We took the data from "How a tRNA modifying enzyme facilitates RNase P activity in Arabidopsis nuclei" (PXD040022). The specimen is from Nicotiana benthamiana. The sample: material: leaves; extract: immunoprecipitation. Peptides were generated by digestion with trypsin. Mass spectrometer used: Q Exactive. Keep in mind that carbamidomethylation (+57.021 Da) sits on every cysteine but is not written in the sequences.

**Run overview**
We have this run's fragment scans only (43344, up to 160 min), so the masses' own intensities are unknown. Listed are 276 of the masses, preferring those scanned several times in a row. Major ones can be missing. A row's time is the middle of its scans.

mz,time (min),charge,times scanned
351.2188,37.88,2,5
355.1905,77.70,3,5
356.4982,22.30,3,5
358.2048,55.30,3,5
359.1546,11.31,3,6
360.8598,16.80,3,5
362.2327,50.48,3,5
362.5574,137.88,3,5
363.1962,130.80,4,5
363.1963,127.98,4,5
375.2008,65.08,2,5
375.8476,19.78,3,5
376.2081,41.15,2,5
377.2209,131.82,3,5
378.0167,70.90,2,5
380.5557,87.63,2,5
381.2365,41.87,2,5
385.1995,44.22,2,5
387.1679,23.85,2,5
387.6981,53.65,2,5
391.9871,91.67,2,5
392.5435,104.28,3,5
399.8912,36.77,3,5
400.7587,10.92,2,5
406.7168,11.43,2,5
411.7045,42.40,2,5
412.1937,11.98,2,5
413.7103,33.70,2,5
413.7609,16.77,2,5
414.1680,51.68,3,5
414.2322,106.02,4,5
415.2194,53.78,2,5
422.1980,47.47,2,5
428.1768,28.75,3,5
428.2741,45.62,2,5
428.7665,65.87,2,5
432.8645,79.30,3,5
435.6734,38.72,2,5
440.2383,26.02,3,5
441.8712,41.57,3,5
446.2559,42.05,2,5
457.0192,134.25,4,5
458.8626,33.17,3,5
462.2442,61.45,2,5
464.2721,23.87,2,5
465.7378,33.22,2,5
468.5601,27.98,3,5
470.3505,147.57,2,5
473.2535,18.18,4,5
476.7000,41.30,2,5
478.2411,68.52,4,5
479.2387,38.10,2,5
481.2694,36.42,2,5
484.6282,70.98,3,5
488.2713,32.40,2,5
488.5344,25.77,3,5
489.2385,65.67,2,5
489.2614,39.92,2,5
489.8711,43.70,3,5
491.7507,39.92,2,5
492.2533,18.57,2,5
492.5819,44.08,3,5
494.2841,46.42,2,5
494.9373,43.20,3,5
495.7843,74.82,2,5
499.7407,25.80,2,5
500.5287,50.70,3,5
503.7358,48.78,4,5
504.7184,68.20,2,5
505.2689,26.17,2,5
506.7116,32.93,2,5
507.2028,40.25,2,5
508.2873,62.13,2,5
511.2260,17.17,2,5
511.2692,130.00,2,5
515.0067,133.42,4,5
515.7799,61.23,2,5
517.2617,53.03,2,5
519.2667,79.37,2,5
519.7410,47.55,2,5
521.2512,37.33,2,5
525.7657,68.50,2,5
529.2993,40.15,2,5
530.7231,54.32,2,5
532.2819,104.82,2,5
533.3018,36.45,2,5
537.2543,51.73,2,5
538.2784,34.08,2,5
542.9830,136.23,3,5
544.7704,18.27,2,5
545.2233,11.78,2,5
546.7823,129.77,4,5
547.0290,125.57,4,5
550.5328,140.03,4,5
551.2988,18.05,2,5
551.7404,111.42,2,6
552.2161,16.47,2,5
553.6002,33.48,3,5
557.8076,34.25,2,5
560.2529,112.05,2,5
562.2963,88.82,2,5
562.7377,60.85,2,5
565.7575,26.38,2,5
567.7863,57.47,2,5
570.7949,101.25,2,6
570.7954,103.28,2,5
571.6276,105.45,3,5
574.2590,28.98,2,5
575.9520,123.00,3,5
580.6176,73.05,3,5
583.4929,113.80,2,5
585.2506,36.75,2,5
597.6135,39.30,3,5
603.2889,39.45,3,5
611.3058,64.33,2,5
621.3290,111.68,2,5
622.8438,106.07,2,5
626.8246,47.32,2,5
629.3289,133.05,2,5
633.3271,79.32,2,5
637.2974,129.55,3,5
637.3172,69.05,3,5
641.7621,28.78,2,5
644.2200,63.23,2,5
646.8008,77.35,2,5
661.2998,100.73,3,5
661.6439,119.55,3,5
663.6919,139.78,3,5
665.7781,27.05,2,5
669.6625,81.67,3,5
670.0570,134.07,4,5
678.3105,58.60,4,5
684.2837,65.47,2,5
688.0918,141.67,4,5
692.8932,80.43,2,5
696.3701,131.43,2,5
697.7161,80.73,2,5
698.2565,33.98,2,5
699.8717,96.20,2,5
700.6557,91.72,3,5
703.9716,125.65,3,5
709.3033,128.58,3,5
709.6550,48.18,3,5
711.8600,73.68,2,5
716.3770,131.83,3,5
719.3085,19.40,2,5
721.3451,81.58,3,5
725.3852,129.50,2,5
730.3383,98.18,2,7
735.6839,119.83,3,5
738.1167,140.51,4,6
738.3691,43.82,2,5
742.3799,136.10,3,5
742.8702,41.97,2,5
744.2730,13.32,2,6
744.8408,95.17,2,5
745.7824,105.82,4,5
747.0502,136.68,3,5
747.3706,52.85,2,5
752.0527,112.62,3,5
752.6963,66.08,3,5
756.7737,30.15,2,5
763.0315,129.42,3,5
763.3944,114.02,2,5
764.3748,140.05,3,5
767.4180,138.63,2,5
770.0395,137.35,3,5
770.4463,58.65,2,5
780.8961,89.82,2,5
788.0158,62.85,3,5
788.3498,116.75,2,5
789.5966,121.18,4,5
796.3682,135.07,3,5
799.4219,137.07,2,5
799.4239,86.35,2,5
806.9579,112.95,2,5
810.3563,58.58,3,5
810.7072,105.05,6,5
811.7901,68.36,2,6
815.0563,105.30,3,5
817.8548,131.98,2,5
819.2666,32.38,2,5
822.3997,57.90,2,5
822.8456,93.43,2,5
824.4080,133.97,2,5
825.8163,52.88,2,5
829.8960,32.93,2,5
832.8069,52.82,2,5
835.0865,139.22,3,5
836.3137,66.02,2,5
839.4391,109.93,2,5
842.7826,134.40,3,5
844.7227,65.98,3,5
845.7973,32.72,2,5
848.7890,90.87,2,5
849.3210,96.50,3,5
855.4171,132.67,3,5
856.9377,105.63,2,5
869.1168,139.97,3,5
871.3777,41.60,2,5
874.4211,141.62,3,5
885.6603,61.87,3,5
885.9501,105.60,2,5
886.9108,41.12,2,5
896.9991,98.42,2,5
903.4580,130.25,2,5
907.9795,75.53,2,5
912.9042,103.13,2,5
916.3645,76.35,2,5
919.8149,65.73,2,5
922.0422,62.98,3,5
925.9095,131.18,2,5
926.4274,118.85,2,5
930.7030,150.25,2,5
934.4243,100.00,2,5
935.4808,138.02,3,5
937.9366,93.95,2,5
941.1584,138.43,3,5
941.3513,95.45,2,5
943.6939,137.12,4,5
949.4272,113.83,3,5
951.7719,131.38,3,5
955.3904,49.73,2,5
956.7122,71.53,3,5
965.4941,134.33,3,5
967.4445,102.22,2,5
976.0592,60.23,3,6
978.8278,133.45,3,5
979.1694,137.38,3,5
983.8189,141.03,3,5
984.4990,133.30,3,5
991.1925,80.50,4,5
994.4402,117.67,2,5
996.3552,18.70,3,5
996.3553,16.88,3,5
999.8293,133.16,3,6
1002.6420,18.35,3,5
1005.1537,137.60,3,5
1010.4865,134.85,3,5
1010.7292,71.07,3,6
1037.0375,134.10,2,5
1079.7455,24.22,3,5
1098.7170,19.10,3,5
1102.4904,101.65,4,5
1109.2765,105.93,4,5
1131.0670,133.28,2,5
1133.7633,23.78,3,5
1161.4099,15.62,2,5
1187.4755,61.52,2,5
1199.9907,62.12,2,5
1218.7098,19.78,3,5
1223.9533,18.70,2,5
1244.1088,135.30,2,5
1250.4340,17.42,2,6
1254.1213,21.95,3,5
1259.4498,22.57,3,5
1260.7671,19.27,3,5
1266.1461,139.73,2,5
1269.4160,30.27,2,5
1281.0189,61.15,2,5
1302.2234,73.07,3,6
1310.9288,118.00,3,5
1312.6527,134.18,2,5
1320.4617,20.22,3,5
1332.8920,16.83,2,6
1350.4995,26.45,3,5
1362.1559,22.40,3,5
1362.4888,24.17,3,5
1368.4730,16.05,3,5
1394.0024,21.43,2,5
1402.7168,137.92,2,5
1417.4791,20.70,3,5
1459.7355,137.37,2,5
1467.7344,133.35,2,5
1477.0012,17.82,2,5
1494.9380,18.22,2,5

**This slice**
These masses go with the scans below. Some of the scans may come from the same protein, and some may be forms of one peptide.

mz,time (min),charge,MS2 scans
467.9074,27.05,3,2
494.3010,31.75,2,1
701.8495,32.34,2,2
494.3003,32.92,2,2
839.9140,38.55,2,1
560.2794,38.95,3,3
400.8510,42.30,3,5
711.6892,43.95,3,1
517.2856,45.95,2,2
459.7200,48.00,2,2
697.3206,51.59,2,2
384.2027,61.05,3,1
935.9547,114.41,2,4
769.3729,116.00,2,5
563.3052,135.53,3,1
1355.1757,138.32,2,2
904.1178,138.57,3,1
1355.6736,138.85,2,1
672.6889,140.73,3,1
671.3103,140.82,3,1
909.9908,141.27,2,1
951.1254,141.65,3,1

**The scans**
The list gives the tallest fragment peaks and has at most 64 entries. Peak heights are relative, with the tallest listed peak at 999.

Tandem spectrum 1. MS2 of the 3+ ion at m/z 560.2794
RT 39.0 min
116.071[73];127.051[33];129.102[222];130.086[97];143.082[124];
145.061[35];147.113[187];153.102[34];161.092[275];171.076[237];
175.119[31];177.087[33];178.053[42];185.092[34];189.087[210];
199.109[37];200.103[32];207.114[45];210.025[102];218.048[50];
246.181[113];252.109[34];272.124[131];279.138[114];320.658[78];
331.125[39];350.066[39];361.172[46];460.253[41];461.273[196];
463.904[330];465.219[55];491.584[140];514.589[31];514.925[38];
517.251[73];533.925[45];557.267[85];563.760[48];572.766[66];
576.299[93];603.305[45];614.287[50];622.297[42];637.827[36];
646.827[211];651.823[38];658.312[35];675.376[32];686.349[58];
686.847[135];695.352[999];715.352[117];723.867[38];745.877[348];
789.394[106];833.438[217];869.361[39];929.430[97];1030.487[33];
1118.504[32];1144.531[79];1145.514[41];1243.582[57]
Fragment assignments: y1-18 = 129.102; y1-17 = 130.086; y1 = 147.113; a2 = 161.092; b2-18 = 171.076; internal-PS = 185.092; b2 = 189.087; internal-TP = 199.109; y2 = 246.181; b3-18 = 272.124; internal-DSQ = 331.125; y4 = 461.273; y13^3 = 463.904; internal-PSTRN[+0.9840] = 557.267; y5 = 576.299; y11^2 = 603.305; internal-PSTRN[+0.9840]G = 614.287; y12-18^2 = 637.827; y12^2 = 646.827; y13-18^2 = 686.349; y13^2 = 695.352; y14^2 = 745.877; y15^2 = 789.394; y8 = 833.438
Top candidate: TSTPSTRN[+0.9840]GTVDSQVK
Assignment confidence: good, 95%
Lower-ranked matches: none
Protein: Large ribosomal subunit protein uL2cz/uL2cy (rpl2-A, Q3C1N6, Nicotiana sylvestris)

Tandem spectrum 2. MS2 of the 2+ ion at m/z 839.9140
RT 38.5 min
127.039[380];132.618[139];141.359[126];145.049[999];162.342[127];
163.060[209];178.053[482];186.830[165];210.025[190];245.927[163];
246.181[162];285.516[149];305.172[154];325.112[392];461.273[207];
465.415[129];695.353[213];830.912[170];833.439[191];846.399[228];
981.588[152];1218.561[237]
The same neutral mass as scan 1, at another charge and at about the same time. Recurring here: that scan's y2, y4, y8 and y13^2.
Fragment assignments: y2 = 246.181; y4 = 461.273; y13^2 = 695.353; p-18^2 = 830.912; y8 = 833.439; b8 = 846.399; b12 = 1218.561
Top candidate: TSTPSTRN[+0.9840]GTVDSQVK
Assignment confidence: fair, 80%
Lower-ranked matches: anything else, speculative, 20%
Protein: Large ribosomal subunit protein uL2cz/uL2cy (rpl2-A, Q3C1N6, Nicotiana sylvestris), if the peptide is right

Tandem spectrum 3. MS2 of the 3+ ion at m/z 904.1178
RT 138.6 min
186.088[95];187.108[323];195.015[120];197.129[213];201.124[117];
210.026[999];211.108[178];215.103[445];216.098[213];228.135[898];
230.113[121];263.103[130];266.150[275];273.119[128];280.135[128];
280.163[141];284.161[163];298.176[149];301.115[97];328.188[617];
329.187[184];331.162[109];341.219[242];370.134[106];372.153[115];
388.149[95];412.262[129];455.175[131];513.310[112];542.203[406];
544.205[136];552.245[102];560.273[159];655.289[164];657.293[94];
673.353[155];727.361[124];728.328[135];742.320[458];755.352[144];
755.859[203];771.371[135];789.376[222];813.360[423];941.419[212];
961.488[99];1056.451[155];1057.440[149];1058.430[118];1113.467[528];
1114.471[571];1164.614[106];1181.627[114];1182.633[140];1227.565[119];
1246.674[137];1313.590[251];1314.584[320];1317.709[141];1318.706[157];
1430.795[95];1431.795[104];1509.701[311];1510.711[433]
Fragment assignments: b2-17 = 211.108; b2 = 228.135; y2-17 = 263.103; b3 = 341.219; b4 = 412.262; y5 = 552.245; b11 = 1246.674; b12 = 1317.709; b12 13C = 1318.706; b13 = 1430.795; b13 13C = 1431.795
Top candidate: VQLAETYLKEAALGDANADAINTGNF at M+1
Assignment confidence: good, 90%
Lower-ranked matches: none
Protein: Ribulose bisphosphate carboxylase/oxygenase activase 2, chloroplastic (RCA, Q40565, Nicotiana tabacum)

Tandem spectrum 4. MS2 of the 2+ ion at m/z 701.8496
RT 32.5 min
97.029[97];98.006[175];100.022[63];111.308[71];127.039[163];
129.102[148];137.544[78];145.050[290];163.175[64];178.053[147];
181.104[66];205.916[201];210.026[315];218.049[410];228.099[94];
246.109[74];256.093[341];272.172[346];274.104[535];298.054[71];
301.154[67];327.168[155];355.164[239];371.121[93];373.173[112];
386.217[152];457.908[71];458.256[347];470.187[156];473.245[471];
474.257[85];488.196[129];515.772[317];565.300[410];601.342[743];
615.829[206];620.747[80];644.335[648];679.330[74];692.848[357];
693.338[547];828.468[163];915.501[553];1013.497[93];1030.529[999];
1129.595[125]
Fragment assignments: a3 = 246.109; b3-18 = 256.093; y2 = 272.172; b3 = 274.104; b4-18 = 355.164; b4 = 373.173; y3 = 386.217; y8^2 = 458.256; b5-18 = 470.187; y4 = 473.245; b5 = 488.196; y9^2 = 515.772; y10^2 = 565.300; y5 = 601.342; y11^2 = 615.829; y12^2 = 644.335; p-18^2 = 692.848; p-17^2 = 693.338; y7 = 828.468; y8 = 915.501; y9-17 = 1013.497; y9 = 1030.529; y10 = 1129.595
Top candidate: N[+0.9840]GTVDSQVKSNPR
Assignment confidence: firm, 99%
Lower-ranked matches: none
Protein: Large ribosomal subunit protein uL2cz/uL2cy (rpl2-A, Q3C1N6, Nicotiana sylvestris)

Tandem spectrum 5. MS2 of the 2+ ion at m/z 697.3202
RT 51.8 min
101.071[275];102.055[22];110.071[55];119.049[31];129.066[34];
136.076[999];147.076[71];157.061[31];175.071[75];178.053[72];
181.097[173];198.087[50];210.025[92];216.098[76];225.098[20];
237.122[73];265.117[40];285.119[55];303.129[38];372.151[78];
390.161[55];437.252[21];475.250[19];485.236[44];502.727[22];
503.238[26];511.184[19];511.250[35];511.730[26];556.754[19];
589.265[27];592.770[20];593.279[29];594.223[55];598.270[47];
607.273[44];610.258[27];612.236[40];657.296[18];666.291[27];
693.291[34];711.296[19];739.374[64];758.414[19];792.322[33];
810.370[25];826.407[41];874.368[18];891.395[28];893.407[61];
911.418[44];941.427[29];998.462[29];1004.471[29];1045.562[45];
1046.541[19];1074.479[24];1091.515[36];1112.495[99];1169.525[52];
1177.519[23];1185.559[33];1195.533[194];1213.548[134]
Fragment assignments: immonium Q = 101.071; immonium H = 110.071; immonium Y = 136.076; a2 = 147.076; b2-18 = 157.061; b2 = 175.071; internal-SQ-18 = 198.087; internal-SQ = 216.098; internal-HS = 225.098; y2-18 = 265.117; b3-18 = 285.119; b3 = 303.129; b4-18 = 372.151; b4 = 390.161; internal-SLVH = 437.252; a5 = 475.250; b5-18 = 485.236; b5 = 503.238; b12-17^2 = 598.270; b7 = 739.374; y7 = 792.322; b8 = 826.407; y8-17 = 874.368; y8 = 891.395; y9 = 1004.471; y10-17 = 1074.479; y10 = 1091.515; b12-17 = 1195.533
Top candidate: SSQSLVHSNGNTY
Assignment confidence: firm, 99%
Lower-ranked matches: none

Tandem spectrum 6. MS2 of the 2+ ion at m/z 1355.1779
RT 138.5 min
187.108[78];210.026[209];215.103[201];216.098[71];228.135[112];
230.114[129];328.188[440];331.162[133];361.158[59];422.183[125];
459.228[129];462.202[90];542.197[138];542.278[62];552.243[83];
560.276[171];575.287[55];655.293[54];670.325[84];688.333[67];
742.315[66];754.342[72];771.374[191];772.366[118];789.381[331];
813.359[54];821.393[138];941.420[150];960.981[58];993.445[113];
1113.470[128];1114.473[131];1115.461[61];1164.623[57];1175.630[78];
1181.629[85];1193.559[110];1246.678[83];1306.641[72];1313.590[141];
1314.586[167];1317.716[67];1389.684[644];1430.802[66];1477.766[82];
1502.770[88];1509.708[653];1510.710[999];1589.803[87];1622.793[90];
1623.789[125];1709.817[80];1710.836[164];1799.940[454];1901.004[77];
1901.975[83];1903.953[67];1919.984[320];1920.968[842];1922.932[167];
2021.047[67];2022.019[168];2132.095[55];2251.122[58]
Fragment assignments: b2 = 228.135; y5 = 552.243; b10 = 1175.630; b11 = 1246.678; b12 = 1317.716; b13 = 1430.802
Top candidate: VQLAETYLKEAALGDANADAINTGNF
Assignment confidence: tentative, 60%
Lower-ranked matches: anything else, tentative, 40%
Protein: Ribulose bisphosphate carboxylase/oxygenase activase 2, chloroplastic (RCA, Q40565, Nicotiana tabacum), if the peptide is right

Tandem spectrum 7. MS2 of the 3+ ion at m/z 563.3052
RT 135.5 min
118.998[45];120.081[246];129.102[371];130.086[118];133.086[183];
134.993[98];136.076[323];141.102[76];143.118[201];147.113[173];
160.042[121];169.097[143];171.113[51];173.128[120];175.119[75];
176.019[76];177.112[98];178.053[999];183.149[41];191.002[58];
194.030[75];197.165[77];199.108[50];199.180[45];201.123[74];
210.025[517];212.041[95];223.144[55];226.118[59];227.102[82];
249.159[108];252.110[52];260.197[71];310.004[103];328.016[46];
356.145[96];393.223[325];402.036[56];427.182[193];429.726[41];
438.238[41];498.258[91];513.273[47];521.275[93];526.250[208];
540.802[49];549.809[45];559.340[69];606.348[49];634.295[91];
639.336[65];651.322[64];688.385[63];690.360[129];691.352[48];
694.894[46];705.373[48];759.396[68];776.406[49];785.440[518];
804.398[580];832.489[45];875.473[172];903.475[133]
Fragment assignments: immonium F = 120.081; y1-18 = 129.102; y1-17 = 130.086; a2 = 143.118; y1 = 147.113; b2 = 171.113; y2 = 260.197; internal-PEE = 356.145; y7^2 = 393.223; internal-PEEA = 427.182; internal-PEEAV = 526.250; y5 = 559.340; internal-PEEAVI = 639.336; y6 = 688.385; b6 = 690.360; y13^2 = 759.396; a7 = 776.406; y7 = 785.440; b7 = 804.398; a8 = 875.473; b8 = 903.475
Top candidate: GIFRTDNVPEEAVIK
Assignment confidence: firm, 99%
Lower-ranked matches: none
Protein: Ribulose bisphosphate carboxylase/oxygenase activase 2, chloroplastic (RCA, Q40565, Nicotiana tabacum)

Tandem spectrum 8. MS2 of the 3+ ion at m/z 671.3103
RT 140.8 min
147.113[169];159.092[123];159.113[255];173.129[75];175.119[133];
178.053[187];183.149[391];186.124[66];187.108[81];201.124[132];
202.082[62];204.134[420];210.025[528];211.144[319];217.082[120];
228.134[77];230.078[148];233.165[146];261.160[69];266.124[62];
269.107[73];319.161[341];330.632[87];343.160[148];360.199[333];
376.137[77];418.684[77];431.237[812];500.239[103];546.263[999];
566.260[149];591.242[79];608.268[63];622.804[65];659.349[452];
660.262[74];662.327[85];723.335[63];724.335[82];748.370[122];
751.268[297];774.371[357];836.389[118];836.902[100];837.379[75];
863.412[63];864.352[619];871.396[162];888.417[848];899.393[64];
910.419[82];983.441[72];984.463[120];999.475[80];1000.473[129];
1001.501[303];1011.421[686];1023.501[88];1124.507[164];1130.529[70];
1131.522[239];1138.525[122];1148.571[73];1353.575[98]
Fragment assignments: y1 = 175.119; b2 = 186.124; internal-ND-28 = 202.082; internal-IN = 228.134; internal-ND = 230.078; internal-LF-28 = 233.165; internal-LF = 261.160; internal-IND = 343.160; y4 = 360.199; b6^2 = 376.137; y5 = 431.237; y6 = 546.263; b5 = 591.242; y7 = 659.349; b6 = 751.268; y8 = 774.371; b7 = 864.352; y9-17 = 871.396; y9 = 888.417; y10 = 1001.501; b8 = 1011.421; b9 = 1124.507; y11 = 1148.571; b11 = 1353.575
Top candidate: KGNMCCLFINDLDAGAGR
Assignment confidence: firm, 99%
Lower-ranked matches: none
Protein: a variant or close relative of Ribulose bisphosphate carboxylase/oxygenase activase 2, chloroplastic (RCA, Q40565, Nicotiana tabacum)

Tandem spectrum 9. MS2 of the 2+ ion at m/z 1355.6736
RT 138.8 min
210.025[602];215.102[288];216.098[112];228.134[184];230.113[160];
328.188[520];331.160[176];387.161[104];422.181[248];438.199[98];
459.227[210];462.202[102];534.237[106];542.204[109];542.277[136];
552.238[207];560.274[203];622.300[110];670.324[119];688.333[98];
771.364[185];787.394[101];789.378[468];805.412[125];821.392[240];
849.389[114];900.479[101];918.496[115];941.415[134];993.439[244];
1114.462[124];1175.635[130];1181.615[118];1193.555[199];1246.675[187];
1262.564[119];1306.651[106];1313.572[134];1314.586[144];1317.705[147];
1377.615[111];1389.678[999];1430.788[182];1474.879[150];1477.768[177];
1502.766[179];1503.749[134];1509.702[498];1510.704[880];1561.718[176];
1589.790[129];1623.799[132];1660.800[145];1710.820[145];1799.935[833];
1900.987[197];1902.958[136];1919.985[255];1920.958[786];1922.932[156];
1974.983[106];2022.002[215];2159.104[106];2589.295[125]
Fragment assignments: b2 = 228.134; y4 = 438.199; y5-18 = 534.237; y5 = 552.238; b7-18 = 787.394; b7 = 805.412; b8-18 = 900.479; b8 = 918.496; b10 = 1175.635; b11 = 1246.675; b12 = 1317.705; b13 = 1430.788
Top candidate: VQLAETYLKEAALGDANADAINTGNF at M+1
Assignment confidence: fair, 70%
Lower-ranked matches: VQLAETYLKEAALGDAN[+0.9840]ADAINTGNF, speculative, 15%
Either deamidation, or the instrument picked a heavier isotope.
Protein: Ribulose bisphosphate carboxylase/oxygenase activase 2, chloroplastic (RCA, Q40565, Nicotiana tabacum)

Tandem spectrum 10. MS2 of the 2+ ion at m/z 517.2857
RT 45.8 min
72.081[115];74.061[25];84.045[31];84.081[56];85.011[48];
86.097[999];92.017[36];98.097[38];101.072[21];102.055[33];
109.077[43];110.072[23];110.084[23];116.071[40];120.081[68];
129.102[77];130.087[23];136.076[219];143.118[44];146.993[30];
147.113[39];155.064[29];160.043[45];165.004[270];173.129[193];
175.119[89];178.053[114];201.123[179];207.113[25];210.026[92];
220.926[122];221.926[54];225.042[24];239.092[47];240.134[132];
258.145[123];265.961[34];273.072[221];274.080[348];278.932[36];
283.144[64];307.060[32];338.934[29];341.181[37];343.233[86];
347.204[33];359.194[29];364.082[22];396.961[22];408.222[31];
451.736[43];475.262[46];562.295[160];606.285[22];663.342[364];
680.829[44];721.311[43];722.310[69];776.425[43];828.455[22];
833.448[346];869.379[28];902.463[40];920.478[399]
Fragment assignments: immonium T = 74.061; immonium Q-17 = 84.045; immonium L/I = 86.097; immonium Q = 101.072; a2 = 173.129; y1 = 175.119; b2 = 201.123; b3-18 = 240.134; b3 = 258.145; y3 = 347.204; internal-SGLT = 359.194; y8-18^2 = 408.222; y9-18^2 = 451.736; y4 = 475.262; y5 = 562.295; y6 = 663.342; y7 = 776.425; y8 = 833.448; y9-18 = 902.463; y9 = 920.478
Top candidate: ISGLTSQATR
Assignment confidence: firm, 99%
Lower-ranked matches: none
Protein: Protein argonaute 1-like (LOC104220986, A0A1U7W6I0, Nicotiana sylvestris)

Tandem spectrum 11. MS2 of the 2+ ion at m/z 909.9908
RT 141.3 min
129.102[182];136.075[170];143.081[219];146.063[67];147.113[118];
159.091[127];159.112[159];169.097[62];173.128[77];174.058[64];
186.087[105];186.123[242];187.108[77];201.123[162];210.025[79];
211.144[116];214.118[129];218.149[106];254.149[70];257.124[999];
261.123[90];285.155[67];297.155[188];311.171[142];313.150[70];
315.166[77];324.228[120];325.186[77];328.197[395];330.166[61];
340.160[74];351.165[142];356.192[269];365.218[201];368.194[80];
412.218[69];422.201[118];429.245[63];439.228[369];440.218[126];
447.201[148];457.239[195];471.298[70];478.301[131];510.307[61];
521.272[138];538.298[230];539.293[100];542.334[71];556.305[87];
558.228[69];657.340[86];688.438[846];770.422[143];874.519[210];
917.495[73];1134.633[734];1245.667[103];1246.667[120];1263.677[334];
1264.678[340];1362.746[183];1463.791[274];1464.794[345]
Fragment assignments: y1-18 = 129.102; immonium Y = 136.075; b2 = 143.081; y1 = 147.113; immonium W = 159.091; internal-AN = 186.087; internal-NV-28 = 186.123; y2-17 = 201.123; internal-PL = 211.144; internal-NV = 214.118; y2 = 218.149; b3 = 257.124; internal-PY = 261.123; internal-ANV = 285.155; internal-NVT-18 = 297.155; internal-NVT = 315.166; internal-PLL = 324.228; a4 = 328.197; internal-TVE = 330.166; b4 = 356.192; y3 = 365.218; a5 = 429.245; b5-18 = 439.228; b5-17 = 440.218; internal-PYW = 447.201; b5 = 457.239; internal-PLLF = 471.298; y4 = 478.301; internal-WPLL = 510.307; b6-18 = 538.298; internal-PLLFA = 542.334; b6 = 556.305; internal-PYWPL = 657.340; y6 = 688.438; internal-PYWPLL = 770.422; y7 = 874.519; y9 = 1134.633; y10-18 = 1245.667; y10-18 13C = 1246.667; y10 = 1263.677; y10 13C = 1264.678; y11 = 1362.746; y12 = 1463.791; y12 13C = 1464.794
Top candidate: AANVTVEPYWPLLFAK
Assignment confidence: firm, 99%
Lower-ranked matches: none
Protein: 60S acidic ribosomal protein P1-like (LOC104223331, A0A1U7WFP4, Nicotiana sylvestris)

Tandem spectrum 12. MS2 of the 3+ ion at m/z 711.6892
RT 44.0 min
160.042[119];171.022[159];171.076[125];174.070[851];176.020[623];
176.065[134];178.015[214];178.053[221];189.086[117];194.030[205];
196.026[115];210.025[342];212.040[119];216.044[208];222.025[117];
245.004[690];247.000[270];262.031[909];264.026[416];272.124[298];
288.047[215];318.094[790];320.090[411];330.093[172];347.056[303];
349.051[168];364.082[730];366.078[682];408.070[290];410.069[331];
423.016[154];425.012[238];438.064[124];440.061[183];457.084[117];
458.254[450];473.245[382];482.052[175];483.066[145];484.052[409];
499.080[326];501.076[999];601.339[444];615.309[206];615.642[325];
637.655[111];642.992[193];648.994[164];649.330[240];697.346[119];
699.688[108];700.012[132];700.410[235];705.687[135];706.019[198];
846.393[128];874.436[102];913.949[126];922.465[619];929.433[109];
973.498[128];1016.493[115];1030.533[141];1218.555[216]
Against scan 1, this peptide measures about 454.23 Da heavier. The peaks in common include that scan's b2. Shifted by that mass, divided by the ion's charge: that scan's y1 to 601.339 (y5 here), y2 to 700.410 (y6 here), y5 to 1030.533 (y9 here), y13^2 to 922.465 (y17^2 here), y13^3 to 615.309 (y17^3 here).
Fragment assignments: b2-18 = 171.076; b2 = 189.086; b3-18 = 272.124; y8^2 = 458.254; y4 = 473.245; y5 = 601.339; y17^3 = 615.309; y17^3 13C = 615.642; y18^3 = 648.994; y18^3 13C = 649.330; y6 = 700.410; p-18^3 = 705.687; p-17^3 = 706.019; b8 = 846.393; y17-17^2 = 913.949; y17^2 = 922.465; y19^2 = 1016.493; y9 = 1030.533; b12 = 1218.555
Top candidate: TSTPSTRN[+0.9840]GTVDSQVKSNPR
Assignment confidence: good, 95%
Lower-ranked matches: none
Protein: Large ribosomal subunit protein uL2cz/uL2cy (rpl2-A, Q3C1N6, Nicotiana sylvestris)

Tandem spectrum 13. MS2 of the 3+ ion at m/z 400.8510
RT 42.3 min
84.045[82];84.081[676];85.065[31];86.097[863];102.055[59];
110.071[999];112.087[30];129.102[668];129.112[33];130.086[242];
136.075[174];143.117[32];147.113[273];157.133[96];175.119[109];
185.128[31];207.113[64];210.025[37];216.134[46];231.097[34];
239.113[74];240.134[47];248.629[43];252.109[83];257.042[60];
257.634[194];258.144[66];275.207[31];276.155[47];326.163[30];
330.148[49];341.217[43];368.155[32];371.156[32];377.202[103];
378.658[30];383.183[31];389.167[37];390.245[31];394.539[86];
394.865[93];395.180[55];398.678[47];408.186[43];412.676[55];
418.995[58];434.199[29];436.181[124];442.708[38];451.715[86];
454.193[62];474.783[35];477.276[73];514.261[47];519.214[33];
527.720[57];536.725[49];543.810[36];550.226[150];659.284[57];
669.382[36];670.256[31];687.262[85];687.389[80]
Fragment assignments: immonium E-18 = 84.045; immonium K-17 = 84.081; immonium L/I = 86.097; immonium E = 102.055; y1-18 = 129.102; y1-17 = 130.086; immonium Y = 136.075; y1 = 147.113; y2-18 = 258.144; y2 = 276.155; p-17^3 = 395.180; y3 = 436.181; y4 = 550.226
Top candidate: TLYICNCEK
Assignment confidence: firm, 99%
Lower-ranked matches: none
Protein: Disease resistance RPP13-like protein 1 (LOC107800020, A0A1S4APN8, Nicotiana tabacum)

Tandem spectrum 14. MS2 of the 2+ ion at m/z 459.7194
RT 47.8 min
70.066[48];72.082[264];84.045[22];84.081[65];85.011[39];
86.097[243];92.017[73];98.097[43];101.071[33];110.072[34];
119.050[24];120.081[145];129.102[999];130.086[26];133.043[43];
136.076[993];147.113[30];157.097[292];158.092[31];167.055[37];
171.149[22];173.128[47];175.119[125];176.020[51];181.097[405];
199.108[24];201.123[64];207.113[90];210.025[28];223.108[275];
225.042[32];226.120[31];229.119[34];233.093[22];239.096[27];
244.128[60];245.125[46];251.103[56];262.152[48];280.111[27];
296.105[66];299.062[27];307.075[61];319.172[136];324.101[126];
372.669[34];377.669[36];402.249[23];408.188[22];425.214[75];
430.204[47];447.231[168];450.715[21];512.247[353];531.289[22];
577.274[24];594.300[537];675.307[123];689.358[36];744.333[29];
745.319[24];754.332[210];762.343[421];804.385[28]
Fragment assignments: immonium V = 72.082; a2 = 129.102; immonium Y = 136.076; b2 = 157.097; y1-17 = 158.092; y1 = 175.119; internal-SY-28 = 223.108; b3-18 = 226.120; internal-SY-18 = 233.093; b3 = 244.128; y2-17 = 245.125; internal-SY = 251.103; y2 = 262.152; y6-18^2 = 372.669; y3-17 = 408.188; y3 = 425.214; p-18^2 = 450.715; y4 = 512.247; y5 = 675.307; y6-17 = 745.319; y6 = 762.343
Top candidate: GVSYSYSR
Assignment confidence: firm, 99%
Lower-ranked matches: none
Protein: Large ribosomal subunit protein bL20c (rpl20, Q3C1K6, Nicotiana sylvestris)

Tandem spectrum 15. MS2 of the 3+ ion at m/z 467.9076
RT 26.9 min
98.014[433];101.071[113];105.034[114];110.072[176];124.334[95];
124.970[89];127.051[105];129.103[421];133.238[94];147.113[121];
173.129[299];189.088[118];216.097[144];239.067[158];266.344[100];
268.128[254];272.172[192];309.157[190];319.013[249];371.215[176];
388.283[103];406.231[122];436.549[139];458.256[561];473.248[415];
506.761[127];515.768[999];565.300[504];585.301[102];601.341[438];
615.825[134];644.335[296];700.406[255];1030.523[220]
Relative to scan 4, this peptide measures about 0.98 Da lighter. The peaks in common include that scan's y4, y5, y8^2, y9, y9^2, y10^2, y11^2 and y12^2.
Fragment assignments: immonium Q = 101.071; internal-SQ = 216.097; y2 = 272.172; y8^2 = 458.256; y4 = 473.248; y9-18^2 = 506.761; y9^2 = 515.768; y10^2 = 565.300; y5 = 601.341; y11^2 = 615.825; y12^2 = 644.335; y6 = 700.406; y9 = 1030.523
Top candidate: NGTVDSQVKSNPR
Assignment confidence: firm, 99%
Lower-ranked matches: none
Protein: Large ribosomal subunit protein uL2cz/uL2cy (rpl2-A, Q3C1N6, Nicotiana sylvestris)

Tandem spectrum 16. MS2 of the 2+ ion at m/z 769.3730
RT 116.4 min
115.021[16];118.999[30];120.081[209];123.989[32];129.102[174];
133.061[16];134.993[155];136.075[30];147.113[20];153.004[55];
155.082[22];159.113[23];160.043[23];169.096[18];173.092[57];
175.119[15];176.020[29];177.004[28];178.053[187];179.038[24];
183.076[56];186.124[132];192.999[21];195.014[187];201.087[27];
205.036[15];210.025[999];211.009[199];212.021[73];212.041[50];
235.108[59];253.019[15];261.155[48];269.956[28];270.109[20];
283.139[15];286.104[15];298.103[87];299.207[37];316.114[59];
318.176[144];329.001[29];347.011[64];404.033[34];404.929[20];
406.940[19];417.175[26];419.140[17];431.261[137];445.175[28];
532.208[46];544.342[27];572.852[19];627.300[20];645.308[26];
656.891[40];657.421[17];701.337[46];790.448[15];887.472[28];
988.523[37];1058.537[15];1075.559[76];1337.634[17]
Fragment assignments: immonium F = 120.081; y1 = 133.061; a2 = 173.092; b2-18 = 183.076; b2 = 201.087; y2 = 261.155; b3-18 = 298.103; internal-LGK = 299.207; b3 = 316.114; y3 = 318.176; internal-STDD = 419.140; y4 = 431.261; b4-18 = 445.175; b5-18 = 532.208; y5 = 544.342; y6 = 657.421; y8 = 887.472; y9 = 988.523; y10-17 = 1058.537; y10 = 1075.559; y12 = 1337.634
Top candidate: EADFSTDDLILGKN
Assignment confidence: firm, 99%
Lower-ranked matches: none
Protein: Chloroplast stem-loop binding protein of 41 kDa b, chloroplastic (LOC107782473, A0A1S3Z334, Nicotiana tabacum)

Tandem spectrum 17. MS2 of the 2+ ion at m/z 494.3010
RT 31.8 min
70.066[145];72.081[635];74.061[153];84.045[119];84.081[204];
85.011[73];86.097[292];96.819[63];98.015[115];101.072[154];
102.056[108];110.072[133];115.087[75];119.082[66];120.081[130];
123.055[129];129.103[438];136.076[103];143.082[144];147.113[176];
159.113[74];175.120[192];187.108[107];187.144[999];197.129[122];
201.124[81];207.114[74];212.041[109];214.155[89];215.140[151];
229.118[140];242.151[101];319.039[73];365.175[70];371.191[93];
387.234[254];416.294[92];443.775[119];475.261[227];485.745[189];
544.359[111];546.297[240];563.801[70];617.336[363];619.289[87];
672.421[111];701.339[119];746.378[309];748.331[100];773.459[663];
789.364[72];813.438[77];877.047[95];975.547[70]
Fragment assignments: a1 = 74.061; immonium Q-17 = 84.045; immonium K-17 = 84.081; immonium L/I = 86.097; immonium Q = 101.072; y1 = 175.120; a2 = 187.144; b2-18 = 197.129; b2 = 215.140; y6^2 = 387.234; y3 = 416.294; y7^2 = 443.775; y4 = 544.359; y5 = 672.421; y6 = 773.459
Top candidate: TITQQKIR
Assignment confidence: firm, 99%
Lower-ranked matches: none
Protein: Large ribosomal subunit protein bL20c (rpl20, Q3C1K6, Nicotiana sylvestris)

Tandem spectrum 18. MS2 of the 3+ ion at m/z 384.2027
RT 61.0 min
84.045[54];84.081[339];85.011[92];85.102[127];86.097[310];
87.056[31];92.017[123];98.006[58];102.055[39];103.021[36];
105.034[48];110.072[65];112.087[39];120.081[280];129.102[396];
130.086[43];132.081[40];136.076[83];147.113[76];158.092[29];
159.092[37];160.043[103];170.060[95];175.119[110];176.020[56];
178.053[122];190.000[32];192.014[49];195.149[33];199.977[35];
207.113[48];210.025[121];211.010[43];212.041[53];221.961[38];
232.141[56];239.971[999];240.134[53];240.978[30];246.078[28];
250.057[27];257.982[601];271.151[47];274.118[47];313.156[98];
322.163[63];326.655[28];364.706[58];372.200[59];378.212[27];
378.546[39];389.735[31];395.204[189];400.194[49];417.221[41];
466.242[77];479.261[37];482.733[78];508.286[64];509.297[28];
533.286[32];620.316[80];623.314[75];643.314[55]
Fragment assignments: immonium E-18 = 84.045; immonium K-17 = 84.081; immonium L/I = 86.097; immonium N = 87.056; immonium E = 102.055; immonium R-17 = 112.087; immonium Y = 136.076; y1-17 = 158.092; y1 = 175.119; y2 = 232.141; b2 = 271.151; b5-18^2 = 313.156; b5^2 = 322.163; a3 = 372.200; y3 = 395.204; b3 = 400.194; y4 = 508.286; y5 = 623.314; b5 = 643.314
Top candidate: RNEKDIYGR
Assignment confidence: firm, 99%
Lower-ranked matches: none
Protein: Large ribosomal subunit protein uL2cz/uL2cy (rpl2-A, Q3C1N6, Nicotiana sylvestris)

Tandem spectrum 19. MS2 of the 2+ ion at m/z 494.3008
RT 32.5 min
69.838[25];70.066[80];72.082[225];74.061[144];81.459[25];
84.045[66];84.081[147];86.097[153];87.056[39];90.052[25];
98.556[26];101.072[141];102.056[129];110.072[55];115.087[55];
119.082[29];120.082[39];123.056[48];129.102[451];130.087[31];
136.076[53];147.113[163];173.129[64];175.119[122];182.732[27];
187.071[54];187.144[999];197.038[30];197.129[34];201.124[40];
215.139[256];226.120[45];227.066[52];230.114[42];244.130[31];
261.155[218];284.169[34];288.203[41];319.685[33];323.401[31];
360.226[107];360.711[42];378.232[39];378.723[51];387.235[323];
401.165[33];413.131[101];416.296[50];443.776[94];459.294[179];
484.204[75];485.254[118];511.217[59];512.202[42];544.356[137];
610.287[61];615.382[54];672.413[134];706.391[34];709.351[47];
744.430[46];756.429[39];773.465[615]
The same precursor as scan 17. Shared peaks include that scan's b2, y1, y3, y4, y5, y6, y6^2 and y7^2.
Fragment assignments: a1 = 74.061; immonium Q-17 = 84.045; immonium K-17 = 84.081; immonium L/I = 86.097; immonium Q = 101.072; y1 = 175.119; a2 = 187.144; b2-18 = 197.129; b2 = 215.139; internal-TQ = 230.114; y2 = 288.203; y6-18^2 = 378.232; y6-17^2 = 378.723; y6^2 = 387.235; y3 = 416.296; y7^2 = 443.776; y4 = 544.356; y5 = 672.413; y6-17 = 756.429; y6 = 773.465
Top candidate: TITQQKIR
Assignment confidence: firm, 99%
Lower-ranked matches: none
Protein: Large ribosomal subunit protein bL20c (rpl20, Q3C1K6, Nicotiana sylvestris)

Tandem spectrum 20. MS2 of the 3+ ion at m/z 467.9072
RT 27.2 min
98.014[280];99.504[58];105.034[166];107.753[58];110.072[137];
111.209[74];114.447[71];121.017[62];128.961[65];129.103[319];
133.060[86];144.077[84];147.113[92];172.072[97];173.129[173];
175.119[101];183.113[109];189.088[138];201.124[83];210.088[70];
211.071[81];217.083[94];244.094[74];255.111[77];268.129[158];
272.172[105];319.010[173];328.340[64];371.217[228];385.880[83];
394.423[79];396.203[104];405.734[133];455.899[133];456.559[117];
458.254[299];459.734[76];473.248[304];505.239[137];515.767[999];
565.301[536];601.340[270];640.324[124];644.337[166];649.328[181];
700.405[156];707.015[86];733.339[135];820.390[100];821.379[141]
Same precursor as scan 15 and at about the same time. The peaks in common include that scan's y2, y4, y5, y6, y8^2, y9^2, y10^2 and y12^2.
Fragment assignments: a2 = 144.077; b2 = 172.072; internal-TV-28 = 173.129; y1 = 175.119; internal-TV-18 = 183.113; internal-TV = 201.124; b3-18 = 255.111; y2 = 272.172; y7-18^2 = 405.734; y8^2 = 458.254; y4 = 473.248; y9^2 = 515.767; y10^2 = 565.301; y5 = 601.340; y12^2 = 644.337; y6 = 700.405
Top candidate: NGTVDSQVKSNPR
Assignment confidence: firm, 99%
Lower-ranked matches: none
Protein: Large ribosomal subunit protein uL2cz/uL2cy (rpl2-A, Q3C1N6, Nicotiana sylvestris)

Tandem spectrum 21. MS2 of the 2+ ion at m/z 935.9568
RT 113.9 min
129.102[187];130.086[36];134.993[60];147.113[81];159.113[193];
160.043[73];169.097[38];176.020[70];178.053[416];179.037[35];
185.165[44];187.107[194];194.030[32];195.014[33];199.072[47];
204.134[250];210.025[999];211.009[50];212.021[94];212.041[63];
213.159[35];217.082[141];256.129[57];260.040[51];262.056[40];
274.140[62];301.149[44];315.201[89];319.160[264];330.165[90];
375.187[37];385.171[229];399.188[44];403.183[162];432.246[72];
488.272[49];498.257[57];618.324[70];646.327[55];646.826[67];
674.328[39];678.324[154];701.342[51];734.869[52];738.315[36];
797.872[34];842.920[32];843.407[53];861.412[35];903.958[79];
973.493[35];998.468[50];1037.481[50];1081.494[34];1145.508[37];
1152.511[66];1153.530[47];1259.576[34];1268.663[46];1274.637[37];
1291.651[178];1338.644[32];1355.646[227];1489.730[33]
Fragment assignments: no assignments
Top candidate: unidentified

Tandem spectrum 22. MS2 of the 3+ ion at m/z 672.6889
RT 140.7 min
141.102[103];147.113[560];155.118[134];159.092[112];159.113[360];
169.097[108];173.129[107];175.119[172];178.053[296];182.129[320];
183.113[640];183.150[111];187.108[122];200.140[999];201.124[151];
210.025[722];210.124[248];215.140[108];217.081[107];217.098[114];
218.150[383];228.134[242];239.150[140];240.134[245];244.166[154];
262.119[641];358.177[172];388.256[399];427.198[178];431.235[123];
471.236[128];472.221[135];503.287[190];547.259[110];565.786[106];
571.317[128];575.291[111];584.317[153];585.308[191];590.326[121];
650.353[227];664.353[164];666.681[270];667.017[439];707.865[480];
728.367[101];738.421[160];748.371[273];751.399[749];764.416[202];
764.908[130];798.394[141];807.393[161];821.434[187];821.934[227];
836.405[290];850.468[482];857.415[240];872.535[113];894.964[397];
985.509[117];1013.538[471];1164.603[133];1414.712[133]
Fragment assignments: y1 = 147.113; a2 = 200.140; y2-17 = 201.124; b2-18 = 210.124; y2 = 218.150; b2 = 228.134; internal-FN = 262.119; b3-17 = 358.177; y4 = 388.256; b4-18 = 471.236; b4-17 = 472.221; y5 = 503.287; y10^2 = 571.317; b5-18 = 584.317; b5-17 = 585.308; y6 = 650.353; y12^2 = 664.353; p-18^3 = 666.681; p-17^3 = 667.017; y13^2 = 707.865; b7-18 = 728.367; y7 = 751.399; y15^2 = 821.434; y15^2 13C = 821.934; y8 = 850.468; b8-18 = 857.415; y16^2 = 894.964; b9-18 = 985.509; y9 = 1013.538; y13 = 1414.712
Top candidate: QVFNISGEKYVTFDGLAK
Assignment confidence: firm, 99%
Lower-ranked matches: none
Protein: Chloroplast stem-loop binding protein of 41 kDa b, chloroplastic (LOC107782473, A0A1S3Z334, Nicotiana tabacum)

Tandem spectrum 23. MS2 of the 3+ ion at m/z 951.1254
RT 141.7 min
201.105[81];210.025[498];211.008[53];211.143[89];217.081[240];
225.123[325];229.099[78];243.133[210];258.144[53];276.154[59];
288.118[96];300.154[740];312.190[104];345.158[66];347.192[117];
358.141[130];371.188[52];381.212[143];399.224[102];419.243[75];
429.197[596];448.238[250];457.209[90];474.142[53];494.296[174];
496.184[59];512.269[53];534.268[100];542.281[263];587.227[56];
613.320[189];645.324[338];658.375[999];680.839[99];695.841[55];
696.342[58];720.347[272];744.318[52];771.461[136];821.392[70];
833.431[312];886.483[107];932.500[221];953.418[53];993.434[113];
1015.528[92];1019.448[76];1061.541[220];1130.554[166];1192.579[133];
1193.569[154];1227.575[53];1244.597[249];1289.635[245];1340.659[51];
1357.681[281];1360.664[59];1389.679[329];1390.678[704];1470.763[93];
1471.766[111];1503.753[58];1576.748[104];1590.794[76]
Fragment assignments: internal-IP = 211.143; b2-18 = 225.123; b2 = 243.133; y2-18 = 258.144; y2 = 276.154; b3 = 300.154; internal-PIT = 312.190; internal-IAC = 345.158; y3 = 347.192; b4 = 429.197; y4 = 448.238; internal-NDED = 474.142; internal-ACTY = 496.184; internal-PITAE = 512.269; b5 = 542.281; b6 = 613.320; y6 = 658.375; y7 = 771.461; y8 = 886.483; y9 = 1015.528; b9-18 = 1019.448; y10 = 1130.554; y11-17 = 1227.575; y11 = 1244.597; y12-17 = 1340.659; y12 = 1357.681; y13 = 1470.763; y13 13C = 1471.766
Top candidate: [+42.0106]-SIGEIACTYACLILNDEDIPITAEK
Assignment confidence: firm, 99%
Lower-ranked matches: none
Protein: 60S acidic ribosomal protein P1-like (LOC104223331, A0A1U7WFP4, Nicotiana sylvestris)

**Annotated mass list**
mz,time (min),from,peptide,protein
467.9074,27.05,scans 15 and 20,NGTVDSQVKSNPR,rpl2-A
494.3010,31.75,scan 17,TITQQKIR,rpl20
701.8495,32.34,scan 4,N[+0.9840]GTVDSQVKSNPR,rpl2-A
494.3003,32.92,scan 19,TITQQKIR,rpl20
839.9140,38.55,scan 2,TSTPSTRN[+0.9840]GTVDSQVK (uncertain),"rpl2-A, if the peptide is right"
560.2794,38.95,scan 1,TSTPSTRN[+0.9840]GTVDSQVK,rpl2-A
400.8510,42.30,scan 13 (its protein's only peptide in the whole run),TLYICNCEK,Disease resistance RPP13-like protein 1 (A0A1S4APN8) (rests on one peptide)
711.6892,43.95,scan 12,TSTPSTRN[+0.9840]GTVDSQVKSNPR,rpl2-A
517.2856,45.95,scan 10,ISGLTSQATR,Protein argonaute 1-like (A0A1U7W6I0)
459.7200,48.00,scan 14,GVSYSYSR,rpl20
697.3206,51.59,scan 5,SSQSLVHSNGNTY,-
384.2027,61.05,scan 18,RNEKDIYGR,rpl2-A
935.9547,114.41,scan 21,not assigned,-
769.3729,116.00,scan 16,EADFSTDDLILGKN,"Chloroplast stem-loop binding protein of 41 kDa b, chloroplastic (A0A1S3Z334)"
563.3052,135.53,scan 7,GIFRTDNVPEEAVIK,RCA
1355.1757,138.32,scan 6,VQLAETYLKEAALGDANADAINTGNF (uncertain),"RCA, if the peptide is right"
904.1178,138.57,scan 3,VQLAETYLKEAALGDANADAINTGNF at M+1,RCA
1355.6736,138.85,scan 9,VQLAETYLKEAALGDANADAINTGNF at M+1 (uncertain),RCA
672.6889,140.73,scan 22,QVFNISGEKYVTFDGLAK,"Chloroplast stem-loop binding protein of 41 kDa b, chloroplastic (A0A1S3Z334)"
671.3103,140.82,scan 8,KGNMCCLFINDLDAGAGR,a variant or close relative of RCA
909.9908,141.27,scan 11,AANVTVEPYWPLLFAK,60S acidic ribosomal protein P1-like (A0A1U7WFP4)
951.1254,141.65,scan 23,[+42.0106]-SIGEIACTYACLILNDEDIPITAEK,60S acidic ribosomal protein P1-like (A0A1U7WFP4)

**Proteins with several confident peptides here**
- Scans 1, 4, 12, 15, 18 and 20: 4 peptides of Large ribosomal subunit protein uL2cz/uL2cy (rpl2-A, Q3C1N6, Nicotiana sylvestris). These scans cover residues 8-27 and 67-75 of its 274 residues. Scan 2 may belong here too.
- Scans 3, 7, 8 and 9: 3 peptides of Ribulose bisphosphate carboxylase/oxygenase activase 2, chloroplastic (RCA, Q40565, Nicotiana tabacum) or of its close relatives. Scan 6 may belong here too.
- Scans 11 and 23: 2 peptides of 60S acidic ribosomal protein P1-like (LOC104223331, A0A1U7WFP4, Nicotiana sylvestris). These scans cover residues 2-26 and 33-48 of its 112 residues.
- Scans 14, 17 and 19: 2 peptides of Large ribosomal subunit protein bL20c (rpl20, Q3C1K6, Nicotiana sylvestris). These scans cover residues 34-41 and 73-80 of its 128 residues.
- Scans 16 and 22: 2 peptides of Chloroplast stem-loop binding protein of 41 kDa b, chloroplastic (LOC107782473, A0A1S3Z334, Nicotiana tabacum). These scans cover residues 269-286 and 361-374 of its 374 residues.